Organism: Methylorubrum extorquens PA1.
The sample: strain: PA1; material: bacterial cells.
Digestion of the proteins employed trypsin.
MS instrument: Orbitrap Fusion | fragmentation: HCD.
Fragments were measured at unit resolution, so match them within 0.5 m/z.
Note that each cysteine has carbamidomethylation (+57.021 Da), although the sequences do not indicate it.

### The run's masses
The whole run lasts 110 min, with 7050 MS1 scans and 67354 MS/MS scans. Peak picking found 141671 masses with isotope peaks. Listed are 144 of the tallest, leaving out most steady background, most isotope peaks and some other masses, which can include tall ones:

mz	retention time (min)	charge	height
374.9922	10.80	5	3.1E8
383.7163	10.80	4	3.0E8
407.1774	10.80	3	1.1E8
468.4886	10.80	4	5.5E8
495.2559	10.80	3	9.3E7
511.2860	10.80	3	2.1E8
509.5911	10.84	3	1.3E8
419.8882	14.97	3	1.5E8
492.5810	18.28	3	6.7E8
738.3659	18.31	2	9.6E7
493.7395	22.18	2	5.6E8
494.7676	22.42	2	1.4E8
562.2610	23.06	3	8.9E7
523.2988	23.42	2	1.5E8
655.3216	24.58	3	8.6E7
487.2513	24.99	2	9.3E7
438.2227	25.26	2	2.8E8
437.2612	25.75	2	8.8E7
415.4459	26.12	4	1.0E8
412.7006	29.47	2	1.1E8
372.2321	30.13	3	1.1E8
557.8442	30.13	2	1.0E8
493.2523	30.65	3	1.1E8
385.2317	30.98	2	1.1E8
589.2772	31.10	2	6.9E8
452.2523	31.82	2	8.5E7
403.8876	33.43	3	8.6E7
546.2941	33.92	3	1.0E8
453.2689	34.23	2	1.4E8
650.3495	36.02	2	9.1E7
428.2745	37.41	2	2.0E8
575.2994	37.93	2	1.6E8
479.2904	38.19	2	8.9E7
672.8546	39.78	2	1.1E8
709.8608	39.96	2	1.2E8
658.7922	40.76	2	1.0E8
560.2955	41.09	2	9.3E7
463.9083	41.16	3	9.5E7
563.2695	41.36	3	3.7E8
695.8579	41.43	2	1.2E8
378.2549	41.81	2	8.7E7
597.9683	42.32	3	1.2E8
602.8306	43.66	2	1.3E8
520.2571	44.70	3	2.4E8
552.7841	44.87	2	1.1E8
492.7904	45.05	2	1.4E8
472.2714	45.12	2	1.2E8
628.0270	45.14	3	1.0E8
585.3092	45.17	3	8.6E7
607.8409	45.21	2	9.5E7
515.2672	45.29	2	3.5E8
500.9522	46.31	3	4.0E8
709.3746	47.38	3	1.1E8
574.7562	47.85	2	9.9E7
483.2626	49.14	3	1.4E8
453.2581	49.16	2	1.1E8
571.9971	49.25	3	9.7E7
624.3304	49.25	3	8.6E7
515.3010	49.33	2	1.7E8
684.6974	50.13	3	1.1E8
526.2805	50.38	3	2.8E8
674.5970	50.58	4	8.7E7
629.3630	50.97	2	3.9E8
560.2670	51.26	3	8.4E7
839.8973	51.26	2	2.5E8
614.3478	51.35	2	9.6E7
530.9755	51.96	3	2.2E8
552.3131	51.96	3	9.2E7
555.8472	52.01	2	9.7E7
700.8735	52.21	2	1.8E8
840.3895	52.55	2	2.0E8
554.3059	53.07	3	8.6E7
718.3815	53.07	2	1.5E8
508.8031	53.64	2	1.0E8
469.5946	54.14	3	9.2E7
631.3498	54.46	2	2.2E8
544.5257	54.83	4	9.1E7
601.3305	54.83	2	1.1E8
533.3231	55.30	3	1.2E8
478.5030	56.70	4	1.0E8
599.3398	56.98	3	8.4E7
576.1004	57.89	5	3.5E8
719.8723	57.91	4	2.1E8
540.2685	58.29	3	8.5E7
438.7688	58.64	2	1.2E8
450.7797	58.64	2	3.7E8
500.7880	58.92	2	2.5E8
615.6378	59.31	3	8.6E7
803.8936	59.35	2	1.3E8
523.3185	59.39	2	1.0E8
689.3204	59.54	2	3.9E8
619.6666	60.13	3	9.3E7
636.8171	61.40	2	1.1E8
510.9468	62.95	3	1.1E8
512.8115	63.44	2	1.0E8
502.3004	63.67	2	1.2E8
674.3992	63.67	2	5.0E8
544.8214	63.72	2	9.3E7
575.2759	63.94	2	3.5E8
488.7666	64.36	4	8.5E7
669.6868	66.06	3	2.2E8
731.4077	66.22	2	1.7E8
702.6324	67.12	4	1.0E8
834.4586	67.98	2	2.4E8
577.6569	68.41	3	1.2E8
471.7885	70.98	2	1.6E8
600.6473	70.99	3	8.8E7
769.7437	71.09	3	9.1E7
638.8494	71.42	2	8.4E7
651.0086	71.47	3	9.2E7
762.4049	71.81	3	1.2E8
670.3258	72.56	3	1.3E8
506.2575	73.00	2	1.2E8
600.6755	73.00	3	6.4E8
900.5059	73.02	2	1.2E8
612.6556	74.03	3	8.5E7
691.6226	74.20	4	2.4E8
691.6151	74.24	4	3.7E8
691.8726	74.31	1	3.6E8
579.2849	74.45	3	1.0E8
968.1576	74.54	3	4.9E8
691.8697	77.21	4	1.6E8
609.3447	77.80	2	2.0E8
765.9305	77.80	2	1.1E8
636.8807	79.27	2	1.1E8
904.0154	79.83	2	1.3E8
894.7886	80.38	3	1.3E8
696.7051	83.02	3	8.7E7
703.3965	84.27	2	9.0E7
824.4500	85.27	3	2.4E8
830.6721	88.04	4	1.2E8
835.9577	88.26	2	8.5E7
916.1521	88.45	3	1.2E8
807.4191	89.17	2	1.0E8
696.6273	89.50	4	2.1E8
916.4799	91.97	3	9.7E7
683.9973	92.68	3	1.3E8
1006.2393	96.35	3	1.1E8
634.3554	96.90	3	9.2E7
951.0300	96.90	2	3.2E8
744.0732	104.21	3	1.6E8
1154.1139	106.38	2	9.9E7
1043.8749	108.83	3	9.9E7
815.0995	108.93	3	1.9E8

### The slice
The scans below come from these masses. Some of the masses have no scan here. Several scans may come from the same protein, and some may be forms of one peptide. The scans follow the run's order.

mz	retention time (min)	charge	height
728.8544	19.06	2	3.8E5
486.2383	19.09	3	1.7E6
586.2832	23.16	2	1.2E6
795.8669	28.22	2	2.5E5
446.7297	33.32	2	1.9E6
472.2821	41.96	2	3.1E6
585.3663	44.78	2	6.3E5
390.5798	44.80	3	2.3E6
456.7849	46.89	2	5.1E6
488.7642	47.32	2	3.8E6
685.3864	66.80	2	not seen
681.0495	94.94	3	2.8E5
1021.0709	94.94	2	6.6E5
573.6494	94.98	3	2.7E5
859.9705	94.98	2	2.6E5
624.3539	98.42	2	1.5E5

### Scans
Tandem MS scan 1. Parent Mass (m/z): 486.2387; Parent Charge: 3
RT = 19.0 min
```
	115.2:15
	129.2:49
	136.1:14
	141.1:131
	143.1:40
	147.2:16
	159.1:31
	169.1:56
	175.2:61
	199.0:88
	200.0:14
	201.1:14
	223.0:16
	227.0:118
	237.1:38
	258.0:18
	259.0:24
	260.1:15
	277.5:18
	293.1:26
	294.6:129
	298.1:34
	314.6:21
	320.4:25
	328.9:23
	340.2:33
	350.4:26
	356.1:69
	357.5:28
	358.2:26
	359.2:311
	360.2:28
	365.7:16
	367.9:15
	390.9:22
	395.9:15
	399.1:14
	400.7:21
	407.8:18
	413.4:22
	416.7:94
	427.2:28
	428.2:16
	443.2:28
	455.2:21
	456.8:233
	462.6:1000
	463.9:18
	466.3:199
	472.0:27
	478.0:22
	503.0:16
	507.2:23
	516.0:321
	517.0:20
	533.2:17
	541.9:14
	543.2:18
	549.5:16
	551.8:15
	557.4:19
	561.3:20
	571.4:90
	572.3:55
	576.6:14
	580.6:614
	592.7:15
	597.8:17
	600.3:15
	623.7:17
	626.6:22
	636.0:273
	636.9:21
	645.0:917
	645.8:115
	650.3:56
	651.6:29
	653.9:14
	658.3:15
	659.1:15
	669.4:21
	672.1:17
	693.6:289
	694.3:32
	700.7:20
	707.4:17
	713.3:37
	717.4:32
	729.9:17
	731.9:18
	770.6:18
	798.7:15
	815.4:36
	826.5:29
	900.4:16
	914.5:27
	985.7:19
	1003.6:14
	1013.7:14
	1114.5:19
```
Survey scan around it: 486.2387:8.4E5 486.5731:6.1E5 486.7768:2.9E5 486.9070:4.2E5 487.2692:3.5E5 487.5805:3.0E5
Assigned peaks:
175.2 → y1+
294.6 → y4++
717.4 → y5+
359.2 → y5++
416.7 → y6++
466.3 → y7++
516.0 → y8++
580.6 → y9++
645.0 → y10++
693.6 → y11++
462.6 → y11+++
169.1 → b2+
298.1 → b3+
427.2 → b4+
443.2 → y3-NH3+
636.0 → y10-H2O++
141.1 → a2+
571.4 → y4-NH3+ or y9-H2O++
Peptide matches: {"APEEVVDEQRER": 0.99}

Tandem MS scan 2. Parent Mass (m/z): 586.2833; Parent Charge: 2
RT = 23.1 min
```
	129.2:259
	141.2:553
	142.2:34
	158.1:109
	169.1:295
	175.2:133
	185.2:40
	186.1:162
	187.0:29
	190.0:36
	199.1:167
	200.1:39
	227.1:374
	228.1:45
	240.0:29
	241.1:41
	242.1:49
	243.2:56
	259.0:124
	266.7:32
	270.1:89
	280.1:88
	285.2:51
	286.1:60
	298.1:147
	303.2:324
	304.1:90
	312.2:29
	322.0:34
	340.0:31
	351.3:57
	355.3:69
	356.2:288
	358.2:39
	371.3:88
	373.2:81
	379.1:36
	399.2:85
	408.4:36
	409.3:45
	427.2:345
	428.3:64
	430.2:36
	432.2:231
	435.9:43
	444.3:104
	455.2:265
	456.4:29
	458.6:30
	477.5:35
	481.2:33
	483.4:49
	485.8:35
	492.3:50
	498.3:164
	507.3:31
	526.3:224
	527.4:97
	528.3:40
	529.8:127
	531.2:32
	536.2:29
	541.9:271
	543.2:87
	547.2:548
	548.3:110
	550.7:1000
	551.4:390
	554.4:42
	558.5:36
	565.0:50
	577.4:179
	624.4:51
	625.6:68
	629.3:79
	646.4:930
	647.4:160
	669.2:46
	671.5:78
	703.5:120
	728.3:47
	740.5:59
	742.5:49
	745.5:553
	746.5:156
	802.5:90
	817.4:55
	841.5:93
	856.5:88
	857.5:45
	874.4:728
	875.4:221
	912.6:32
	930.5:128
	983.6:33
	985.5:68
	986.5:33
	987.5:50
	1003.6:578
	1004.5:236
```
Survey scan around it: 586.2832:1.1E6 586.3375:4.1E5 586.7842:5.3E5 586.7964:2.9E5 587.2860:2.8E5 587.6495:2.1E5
Relative to scan 1, the neutral mass is about 285.14 Da lighter. Recurring here: that scan's b2+, b3+, b4+ and y1+. Shifted by that mass, divided by the ion's charge: scan 1's y5+ to 432.2 (y3+ here), y8++ to 373.2 (y6++ here), y11++ to 550.7 (y9++ here).
Assigned peaks:
175.2 → y1+
303.2 → y2+
432.2 → y3+
547.2 → y4+
646.4 → y5+
745.5 → y6+
373.2 → y6++
874.4 → y7+
1003.6 → y8+
550.7 → y9++
169.1 → b2+
298.1 → b3+
427.2 → b4+
526.3 → b5+
740.5 → b7+
158.1 → y1-NH3+
285.2 → y2-H2O+
286.1 → y2-NH3+
629.3 → y5-NH3+
985.5 → y8-H2O+
280.1 → b3-H2O+
409.3 → b4-H2O+
141.2 → a2+
270.1 → a3+
399.2 → a4+
498.3 → a5+
577.4 → precursor-H2O++
428.3 → b4+ iso1
527.4 → b5+ iso1
548.3 → y4+ iso1
647.4 → y5+ iso1
746.5 → y6+ iso1
875.4 → y7+ iso1
1004.5 → y8+ iso1
Peptide matches: {"APEEVVDEQR": 0.99}

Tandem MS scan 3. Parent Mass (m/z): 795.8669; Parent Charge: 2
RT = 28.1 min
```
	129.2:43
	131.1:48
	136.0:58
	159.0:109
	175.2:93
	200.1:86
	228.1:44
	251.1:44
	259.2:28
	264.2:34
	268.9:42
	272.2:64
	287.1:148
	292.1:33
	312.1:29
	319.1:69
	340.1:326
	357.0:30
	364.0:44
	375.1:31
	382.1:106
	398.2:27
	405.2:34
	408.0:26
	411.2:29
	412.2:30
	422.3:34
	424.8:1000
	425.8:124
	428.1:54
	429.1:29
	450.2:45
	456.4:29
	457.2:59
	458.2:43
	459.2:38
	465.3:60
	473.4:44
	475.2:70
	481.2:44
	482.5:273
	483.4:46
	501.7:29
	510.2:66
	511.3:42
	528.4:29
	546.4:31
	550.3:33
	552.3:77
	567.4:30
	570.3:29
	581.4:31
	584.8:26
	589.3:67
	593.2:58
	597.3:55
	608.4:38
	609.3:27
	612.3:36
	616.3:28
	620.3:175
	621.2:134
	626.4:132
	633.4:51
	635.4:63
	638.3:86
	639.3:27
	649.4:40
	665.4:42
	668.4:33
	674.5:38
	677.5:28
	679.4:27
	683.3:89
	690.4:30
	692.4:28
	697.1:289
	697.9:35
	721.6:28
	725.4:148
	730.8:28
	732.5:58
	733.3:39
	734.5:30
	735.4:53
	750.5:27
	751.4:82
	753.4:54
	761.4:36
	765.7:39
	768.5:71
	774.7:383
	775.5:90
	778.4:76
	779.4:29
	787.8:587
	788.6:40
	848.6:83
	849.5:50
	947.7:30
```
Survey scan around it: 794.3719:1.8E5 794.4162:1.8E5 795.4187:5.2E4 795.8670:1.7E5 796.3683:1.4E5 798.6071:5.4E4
Assigned peaks: no assignments
Peptide matches: unidentified

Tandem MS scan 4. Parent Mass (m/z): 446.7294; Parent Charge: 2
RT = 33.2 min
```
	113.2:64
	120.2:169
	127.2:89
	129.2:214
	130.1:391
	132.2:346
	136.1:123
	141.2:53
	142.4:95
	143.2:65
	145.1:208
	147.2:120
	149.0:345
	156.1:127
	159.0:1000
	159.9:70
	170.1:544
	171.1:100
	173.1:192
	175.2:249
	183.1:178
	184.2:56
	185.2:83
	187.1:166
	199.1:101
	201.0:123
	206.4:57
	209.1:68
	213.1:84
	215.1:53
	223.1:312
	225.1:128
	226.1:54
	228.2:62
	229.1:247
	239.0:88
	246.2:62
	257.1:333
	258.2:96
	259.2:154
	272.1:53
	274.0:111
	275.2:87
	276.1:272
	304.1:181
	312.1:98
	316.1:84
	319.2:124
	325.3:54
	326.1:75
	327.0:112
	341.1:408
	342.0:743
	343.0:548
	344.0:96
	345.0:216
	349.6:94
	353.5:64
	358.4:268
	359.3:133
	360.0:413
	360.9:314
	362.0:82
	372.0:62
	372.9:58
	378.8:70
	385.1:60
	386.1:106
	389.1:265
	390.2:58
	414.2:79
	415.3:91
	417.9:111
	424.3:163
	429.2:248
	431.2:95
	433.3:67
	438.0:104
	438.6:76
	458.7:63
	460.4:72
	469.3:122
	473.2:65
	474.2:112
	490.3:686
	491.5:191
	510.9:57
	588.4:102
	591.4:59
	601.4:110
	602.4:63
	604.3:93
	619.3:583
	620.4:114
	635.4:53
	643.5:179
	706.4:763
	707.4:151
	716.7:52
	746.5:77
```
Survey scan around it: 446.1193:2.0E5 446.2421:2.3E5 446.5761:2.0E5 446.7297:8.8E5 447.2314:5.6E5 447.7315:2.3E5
Assigned peaks:
175.2 → y1+
276.1 → y2+
389.1 → y3+
490.3 → y4+
619.3 → y5+
706.4 → y6+
259.2 → y2-NH3+
473.2 → y4-NH3+
385.1 → b3-H2O+
246.2 → a2+
438.0 → precursor-H2O++
390.2 → y3+ iso1
491.5 → y4+ iso1
620.4 → y5+ iso1
707.4 → y6+ iso1
Peptide matches: {"WSETLTR": 0.98}

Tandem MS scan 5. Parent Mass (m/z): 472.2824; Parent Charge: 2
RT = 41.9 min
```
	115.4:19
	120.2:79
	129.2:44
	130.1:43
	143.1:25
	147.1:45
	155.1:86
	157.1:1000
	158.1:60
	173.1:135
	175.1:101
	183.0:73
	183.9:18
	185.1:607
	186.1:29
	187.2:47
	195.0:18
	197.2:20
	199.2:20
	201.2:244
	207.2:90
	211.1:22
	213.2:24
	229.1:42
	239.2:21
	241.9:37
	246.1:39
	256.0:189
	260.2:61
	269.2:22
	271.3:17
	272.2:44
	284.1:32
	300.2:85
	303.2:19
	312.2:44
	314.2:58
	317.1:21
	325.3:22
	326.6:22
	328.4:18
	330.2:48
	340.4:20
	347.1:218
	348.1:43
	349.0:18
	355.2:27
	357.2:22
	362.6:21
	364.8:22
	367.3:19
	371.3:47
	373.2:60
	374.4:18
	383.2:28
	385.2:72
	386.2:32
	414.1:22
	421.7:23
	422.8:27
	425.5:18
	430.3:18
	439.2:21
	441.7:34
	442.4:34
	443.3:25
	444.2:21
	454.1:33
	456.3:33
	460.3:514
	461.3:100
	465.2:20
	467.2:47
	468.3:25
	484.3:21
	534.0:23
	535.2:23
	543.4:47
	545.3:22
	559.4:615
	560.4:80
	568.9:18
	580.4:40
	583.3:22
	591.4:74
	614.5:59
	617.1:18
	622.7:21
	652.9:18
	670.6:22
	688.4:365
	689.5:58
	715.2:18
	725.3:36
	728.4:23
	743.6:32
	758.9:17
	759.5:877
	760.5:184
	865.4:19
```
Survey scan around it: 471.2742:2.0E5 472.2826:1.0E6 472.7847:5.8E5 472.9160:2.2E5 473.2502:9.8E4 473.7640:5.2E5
Assigned peaks:
175.1 → y1+
246.1 → y2+
347.1 → y3+
460.3 → y4+
559.4 → y5+
688.4 → y6+
759.5 → y7+
185.1 → b2+
256.0 → b3+
385.2 → b4+
484.3 → b5+
229.1 → y2-NH3+
330.2 → y3-NH3+
442.4 → y4-H2O+
157.1 → a2+ or y1-H2O+
461.3 → y4+ iso1
560.4 → y5+ iso1
689.5 → y6+ iso1
760.5 → y7+ iso1
Peptide matches: {"ALAEVITAR": 0.99}

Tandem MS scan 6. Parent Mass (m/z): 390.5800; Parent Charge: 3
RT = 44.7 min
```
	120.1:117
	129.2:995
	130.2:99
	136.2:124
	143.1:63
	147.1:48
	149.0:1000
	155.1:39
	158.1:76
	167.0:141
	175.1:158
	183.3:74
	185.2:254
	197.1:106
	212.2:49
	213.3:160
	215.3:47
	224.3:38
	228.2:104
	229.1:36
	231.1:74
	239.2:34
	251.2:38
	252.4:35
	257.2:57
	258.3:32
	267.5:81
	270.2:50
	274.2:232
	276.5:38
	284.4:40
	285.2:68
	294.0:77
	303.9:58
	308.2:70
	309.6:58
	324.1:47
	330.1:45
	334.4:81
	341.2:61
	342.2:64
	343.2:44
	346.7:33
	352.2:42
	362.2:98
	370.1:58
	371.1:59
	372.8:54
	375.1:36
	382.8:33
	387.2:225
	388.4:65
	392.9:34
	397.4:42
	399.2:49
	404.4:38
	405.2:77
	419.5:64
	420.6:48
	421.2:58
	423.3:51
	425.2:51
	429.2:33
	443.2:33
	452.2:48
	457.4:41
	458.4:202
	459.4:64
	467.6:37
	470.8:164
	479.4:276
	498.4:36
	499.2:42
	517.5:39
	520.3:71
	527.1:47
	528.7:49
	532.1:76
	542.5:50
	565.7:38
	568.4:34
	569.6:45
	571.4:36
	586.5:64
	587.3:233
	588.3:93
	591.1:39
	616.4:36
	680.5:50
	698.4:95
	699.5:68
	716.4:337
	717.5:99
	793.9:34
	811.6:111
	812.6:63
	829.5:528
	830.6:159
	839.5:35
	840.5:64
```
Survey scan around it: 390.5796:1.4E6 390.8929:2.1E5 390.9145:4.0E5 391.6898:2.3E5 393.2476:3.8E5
Assigned peaks:
175.1 → y1+
274.2 → y2+
387.2 → y3+
458.4 → y4+
587.3 → y5+
716.4 → y6+
829.5 → y7+
479.4 → y8++
213.3 → b2+
698.4 → y6-H2O+
185.2 → a2+
470.8 → y8-NH3++ or y8-H2O++
388.4 → y3+ iso1
459.4 → y4+ iso1
588.3 → y5+ iso1
717.5 → y6+ iso1
830.6 → y7+ iso1
Peptide matches: {"LVKIEEALVR": 0.99}

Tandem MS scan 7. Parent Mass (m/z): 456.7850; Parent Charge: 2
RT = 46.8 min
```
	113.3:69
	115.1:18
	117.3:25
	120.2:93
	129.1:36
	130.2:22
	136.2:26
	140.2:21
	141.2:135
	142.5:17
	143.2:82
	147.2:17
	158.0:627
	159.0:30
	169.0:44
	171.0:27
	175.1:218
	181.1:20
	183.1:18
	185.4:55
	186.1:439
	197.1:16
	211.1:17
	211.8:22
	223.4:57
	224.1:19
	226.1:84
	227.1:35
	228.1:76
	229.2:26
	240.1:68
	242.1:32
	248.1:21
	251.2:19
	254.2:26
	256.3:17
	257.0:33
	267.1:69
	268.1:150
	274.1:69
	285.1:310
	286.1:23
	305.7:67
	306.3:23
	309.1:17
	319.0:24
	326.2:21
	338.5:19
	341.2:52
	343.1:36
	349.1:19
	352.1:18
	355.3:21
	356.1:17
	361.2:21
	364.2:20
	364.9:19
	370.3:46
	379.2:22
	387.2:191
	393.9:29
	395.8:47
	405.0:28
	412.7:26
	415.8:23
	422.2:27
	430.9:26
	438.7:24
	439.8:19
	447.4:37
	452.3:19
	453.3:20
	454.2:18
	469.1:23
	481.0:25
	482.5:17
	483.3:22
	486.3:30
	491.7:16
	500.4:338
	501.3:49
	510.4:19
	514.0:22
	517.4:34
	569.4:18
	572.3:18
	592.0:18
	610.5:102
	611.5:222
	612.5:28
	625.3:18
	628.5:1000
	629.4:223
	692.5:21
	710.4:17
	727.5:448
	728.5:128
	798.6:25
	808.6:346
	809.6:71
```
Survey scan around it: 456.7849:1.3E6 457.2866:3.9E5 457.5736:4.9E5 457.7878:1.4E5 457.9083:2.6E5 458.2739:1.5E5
Assigned peaks:
175.1 → y1+
387.2 → y3+
500.4 → y4+
628.5 → y5+
727.5 → y6+
798.6 → y7+
186.1 → b2+
285.1 → b3+
370.3 → y3-NH3+
483.3 → y4-NH3+
169.0 → b2-NH3+
267.1 → b3-H2O+
268.1 → b3-NH3+
158.0 → a2+
611.5 → y5-NH3+ or a6+
501.3 → y4+ iso1
629.4 → y5+ iso1
728.5 → y6+ iso1
Peptide matches: {"NAVQLLVR": 0.99}

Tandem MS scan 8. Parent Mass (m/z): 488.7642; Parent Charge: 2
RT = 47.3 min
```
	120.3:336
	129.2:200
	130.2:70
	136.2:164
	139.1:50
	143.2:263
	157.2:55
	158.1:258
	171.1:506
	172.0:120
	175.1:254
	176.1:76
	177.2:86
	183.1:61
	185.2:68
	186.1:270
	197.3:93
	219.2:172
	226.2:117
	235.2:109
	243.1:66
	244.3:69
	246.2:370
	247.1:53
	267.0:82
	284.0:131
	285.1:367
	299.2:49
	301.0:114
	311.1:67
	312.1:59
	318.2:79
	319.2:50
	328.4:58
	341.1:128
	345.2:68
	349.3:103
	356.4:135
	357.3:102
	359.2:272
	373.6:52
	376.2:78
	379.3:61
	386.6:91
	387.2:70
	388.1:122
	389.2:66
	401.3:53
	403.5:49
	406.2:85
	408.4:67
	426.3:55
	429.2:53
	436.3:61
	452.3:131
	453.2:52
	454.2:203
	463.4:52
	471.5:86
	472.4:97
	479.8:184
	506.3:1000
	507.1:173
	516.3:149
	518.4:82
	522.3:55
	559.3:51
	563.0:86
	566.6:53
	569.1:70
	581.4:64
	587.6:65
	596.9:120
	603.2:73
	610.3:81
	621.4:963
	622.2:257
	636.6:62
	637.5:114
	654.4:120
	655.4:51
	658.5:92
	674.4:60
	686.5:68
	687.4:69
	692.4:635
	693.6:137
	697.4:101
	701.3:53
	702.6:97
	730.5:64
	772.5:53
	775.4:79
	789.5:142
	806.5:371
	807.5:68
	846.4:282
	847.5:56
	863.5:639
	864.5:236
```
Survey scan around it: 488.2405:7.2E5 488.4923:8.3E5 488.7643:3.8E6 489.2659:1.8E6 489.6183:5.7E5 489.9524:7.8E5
Assigned peaks:
175.1 → y1+
246.2 → y2+
359.2 → y3+
506.3 → y4+
621.4 → y5+
692.4 → y6+
806.5 → y7+
863.5 → y8+
171.1 → b2+
285.1 → b3+
157.2 → y1-H2O+
158.1 → y1-NH3+
674.4 → y6-H2O+
846.4 → y8-NH3+
454.2 → b5-NH3+
143.2 → a2+
479.8 → precursor-H2O++
120.3 → imm(F)
507.1 → y4+ iso1
622.2 → y5+ iso1
807.5 → y7+ iso1
847.5 → y8-NH3+ iso1
864.5 → y8+ iso1
Peptide matches: {"LGNADFLAR": 0.99}

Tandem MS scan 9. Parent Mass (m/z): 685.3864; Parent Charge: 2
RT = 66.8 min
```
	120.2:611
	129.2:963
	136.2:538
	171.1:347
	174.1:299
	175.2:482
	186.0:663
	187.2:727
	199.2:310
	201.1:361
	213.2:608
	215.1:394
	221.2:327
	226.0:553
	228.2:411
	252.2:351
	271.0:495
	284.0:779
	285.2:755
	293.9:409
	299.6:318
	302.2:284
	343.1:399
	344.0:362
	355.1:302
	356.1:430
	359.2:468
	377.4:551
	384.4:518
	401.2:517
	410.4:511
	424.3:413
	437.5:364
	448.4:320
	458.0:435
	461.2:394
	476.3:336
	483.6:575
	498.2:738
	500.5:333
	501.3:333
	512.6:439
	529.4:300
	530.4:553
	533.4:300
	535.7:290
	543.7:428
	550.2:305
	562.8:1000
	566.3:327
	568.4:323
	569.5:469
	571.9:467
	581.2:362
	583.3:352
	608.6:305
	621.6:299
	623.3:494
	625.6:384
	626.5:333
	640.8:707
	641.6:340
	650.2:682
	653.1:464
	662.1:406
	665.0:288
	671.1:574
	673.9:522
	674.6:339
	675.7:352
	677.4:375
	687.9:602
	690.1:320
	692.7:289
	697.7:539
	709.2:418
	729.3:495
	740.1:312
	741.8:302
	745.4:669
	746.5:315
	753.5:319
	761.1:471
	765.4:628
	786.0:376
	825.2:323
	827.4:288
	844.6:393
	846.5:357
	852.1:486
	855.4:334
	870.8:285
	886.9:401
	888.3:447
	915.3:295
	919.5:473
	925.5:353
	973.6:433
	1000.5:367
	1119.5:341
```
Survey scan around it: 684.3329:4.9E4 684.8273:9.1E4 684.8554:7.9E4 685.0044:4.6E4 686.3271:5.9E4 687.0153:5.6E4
Assigned peaks:
175.2 → y1+
827.4 → y7+
186.0 → b2+
855.4 → b8+
271.0 → a3+
Peptide matches: {"NAIEDRVGALRR": 0.55, "another sequence or form": 0.45}

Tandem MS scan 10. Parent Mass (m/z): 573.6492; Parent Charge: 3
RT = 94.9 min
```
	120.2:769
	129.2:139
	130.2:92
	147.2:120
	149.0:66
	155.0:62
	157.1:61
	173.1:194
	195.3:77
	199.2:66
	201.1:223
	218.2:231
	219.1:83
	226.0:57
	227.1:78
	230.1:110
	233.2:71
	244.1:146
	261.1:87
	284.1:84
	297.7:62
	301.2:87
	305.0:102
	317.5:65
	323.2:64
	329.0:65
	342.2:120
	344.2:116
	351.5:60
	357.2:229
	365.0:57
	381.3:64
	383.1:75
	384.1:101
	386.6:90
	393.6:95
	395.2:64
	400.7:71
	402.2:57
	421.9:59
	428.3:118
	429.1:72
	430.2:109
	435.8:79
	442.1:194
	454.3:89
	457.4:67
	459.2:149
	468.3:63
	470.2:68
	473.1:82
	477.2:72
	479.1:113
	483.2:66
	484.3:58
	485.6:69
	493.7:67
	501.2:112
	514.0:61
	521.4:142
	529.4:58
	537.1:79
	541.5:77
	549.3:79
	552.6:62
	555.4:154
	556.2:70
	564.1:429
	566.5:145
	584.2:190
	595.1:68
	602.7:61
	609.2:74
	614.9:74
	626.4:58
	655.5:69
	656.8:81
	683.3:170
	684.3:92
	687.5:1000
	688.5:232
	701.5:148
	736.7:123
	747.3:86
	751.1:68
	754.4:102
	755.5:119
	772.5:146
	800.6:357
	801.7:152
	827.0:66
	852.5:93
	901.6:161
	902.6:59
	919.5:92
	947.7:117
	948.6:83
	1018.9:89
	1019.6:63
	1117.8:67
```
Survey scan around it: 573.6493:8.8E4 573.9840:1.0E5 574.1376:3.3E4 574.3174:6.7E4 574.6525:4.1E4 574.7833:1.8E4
Assigned peaks:
147.2 → y1+
218.2 → y2+
459.2 → y4+
687.5 → y6+
800.6 → y7+
947.7 → y8+
1117.8 → y10+
201.1 → b2+
430.2 → b4+
701.5 → b7+
772.5 → b8+
919.5 → b9+
129.2 → y1-H2O+
901.6 → b9-H2O+
173.1 → a2+
120.2 → imm(F)
688.5 → y6+ iso1
801.7 → y7+ iso1
902.6 → b9-H2O+ iso1
948.6 → y8+ iso1
Peptide matches: {"AETQATVAFLIDQIAK": 0.99}

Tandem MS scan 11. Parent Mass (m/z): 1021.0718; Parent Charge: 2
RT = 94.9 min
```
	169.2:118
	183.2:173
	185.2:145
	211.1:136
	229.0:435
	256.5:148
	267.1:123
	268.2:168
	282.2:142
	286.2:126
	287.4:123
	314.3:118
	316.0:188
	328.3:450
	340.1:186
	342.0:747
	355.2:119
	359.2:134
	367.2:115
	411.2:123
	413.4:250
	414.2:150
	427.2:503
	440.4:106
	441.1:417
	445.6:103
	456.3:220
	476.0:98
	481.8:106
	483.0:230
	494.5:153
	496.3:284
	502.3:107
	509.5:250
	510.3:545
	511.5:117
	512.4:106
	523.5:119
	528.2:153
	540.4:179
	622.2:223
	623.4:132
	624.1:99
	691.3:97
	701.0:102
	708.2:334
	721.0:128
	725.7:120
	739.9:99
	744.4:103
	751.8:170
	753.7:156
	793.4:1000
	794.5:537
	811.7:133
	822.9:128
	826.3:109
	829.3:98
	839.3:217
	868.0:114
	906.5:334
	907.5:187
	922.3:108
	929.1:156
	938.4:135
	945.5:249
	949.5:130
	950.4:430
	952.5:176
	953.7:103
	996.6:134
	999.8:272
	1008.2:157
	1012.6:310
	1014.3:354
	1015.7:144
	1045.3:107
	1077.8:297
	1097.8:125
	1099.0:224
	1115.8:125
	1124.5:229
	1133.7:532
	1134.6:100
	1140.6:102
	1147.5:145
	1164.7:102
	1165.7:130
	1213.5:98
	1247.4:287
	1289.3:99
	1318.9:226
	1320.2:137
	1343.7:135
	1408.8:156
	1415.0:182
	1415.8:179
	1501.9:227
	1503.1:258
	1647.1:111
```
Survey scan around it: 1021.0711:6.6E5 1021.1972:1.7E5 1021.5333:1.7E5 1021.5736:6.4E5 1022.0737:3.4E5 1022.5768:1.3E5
Assigned peaks:
793.4 → y7+
906.5 → y8+
1133.7 → y11+
1415.0 → y14+
708.2 → y14++
1501.9 → y15+
229.0 → b2+
342.0 → b3+
441.1 → b4+
540.4 → b5+
622.2 → y5-NH3+
211.1 → b2-H2O+
314.3 → a3+
413.4 → a4+
794.5 → y7+ iso1
907.5 → y8+ iso1
1134.6 → y11+ iso1
1415.8 → y14+ iso1
1503.1 → y15+ iso1
Peptide matches: {"IDIVVSPAIGGIIPGYETAR": 0.99}

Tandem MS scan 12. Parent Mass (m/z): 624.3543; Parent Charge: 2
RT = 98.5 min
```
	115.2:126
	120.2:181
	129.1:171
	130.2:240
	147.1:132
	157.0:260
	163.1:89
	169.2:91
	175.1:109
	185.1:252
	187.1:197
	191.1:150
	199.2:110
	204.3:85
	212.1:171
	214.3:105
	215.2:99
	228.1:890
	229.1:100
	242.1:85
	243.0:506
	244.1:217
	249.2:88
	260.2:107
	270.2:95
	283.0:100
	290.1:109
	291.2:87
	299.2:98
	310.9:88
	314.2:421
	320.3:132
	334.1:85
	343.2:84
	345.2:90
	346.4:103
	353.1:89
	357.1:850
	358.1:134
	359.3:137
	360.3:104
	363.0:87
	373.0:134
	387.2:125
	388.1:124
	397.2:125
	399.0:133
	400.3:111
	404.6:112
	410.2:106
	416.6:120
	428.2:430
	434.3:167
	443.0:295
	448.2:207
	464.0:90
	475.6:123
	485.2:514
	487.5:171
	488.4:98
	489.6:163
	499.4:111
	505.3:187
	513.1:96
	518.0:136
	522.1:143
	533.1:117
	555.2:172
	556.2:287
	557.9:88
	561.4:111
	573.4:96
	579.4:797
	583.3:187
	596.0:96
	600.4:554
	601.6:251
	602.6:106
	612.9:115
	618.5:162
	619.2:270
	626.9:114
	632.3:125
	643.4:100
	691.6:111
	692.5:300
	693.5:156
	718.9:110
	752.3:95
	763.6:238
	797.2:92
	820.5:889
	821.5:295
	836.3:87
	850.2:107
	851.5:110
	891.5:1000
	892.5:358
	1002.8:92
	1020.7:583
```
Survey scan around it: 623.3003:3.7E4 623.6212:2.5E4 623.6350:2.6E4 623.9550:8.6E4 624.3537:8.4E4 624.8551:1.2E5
Assigned peaks: no assignments
Peptide matches: not identified

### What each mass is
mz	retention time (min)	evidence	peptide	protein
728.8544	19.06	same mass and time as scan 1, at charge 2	APEEVVDEQRER	valS
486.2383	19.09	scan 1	APEEVVDEQRER	valS
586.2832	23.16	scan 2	APEEVVDEQR	valS
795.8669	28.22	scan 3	unknown	-
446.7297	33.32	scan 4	WSETLTR	valS
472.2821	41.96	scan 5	ALAEVITAR	pyrE
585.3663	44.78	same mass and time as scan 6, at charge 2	LVKIEEALVR	valS
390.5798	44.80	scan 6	LVKIEEALVR	valS
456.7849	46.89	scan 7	NAVQLLVR	valS
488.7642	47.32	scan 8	LGNADFLAR	valS
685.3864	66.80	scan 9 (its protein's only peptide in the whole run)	NAIEDRVGALRR (uncertain)	DUF2865 domain-containing protein (A0AAX3WBR2), if the peptide is right (rests on one peptide)
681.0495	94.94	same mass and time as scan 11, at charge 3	IDIVVSPAIGGIIPGYETAR	pyrE
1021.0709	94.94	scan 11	IDIVVSPAIGGIIPGYETAR	pyrE
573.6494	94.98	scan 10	AETQATVAFLIDQIAK	valS
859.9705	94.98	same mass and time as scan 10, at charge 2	AETQATVAFLIDQIAK	valS
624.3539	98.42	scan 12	unknown	-

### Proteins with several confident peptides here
- Scans 1, 2, 4, 6, 7, 8 and 10: 7 peptides of Valine--tRNA ligase (valS, A0AAX3WGP4, Methylorubrum extorquens). These scans cover residues 691-706, 797-803, 819-826, 865-885 and 893-902 of its 906 residues.
- Scans 5 and 11: 2 peptides of Orotate phosphoribosyltransferase (pyrE, A9VYY9, Methylorubrum extorquens). These scans cover residues 51-59 and 63-82 of its 196 residues.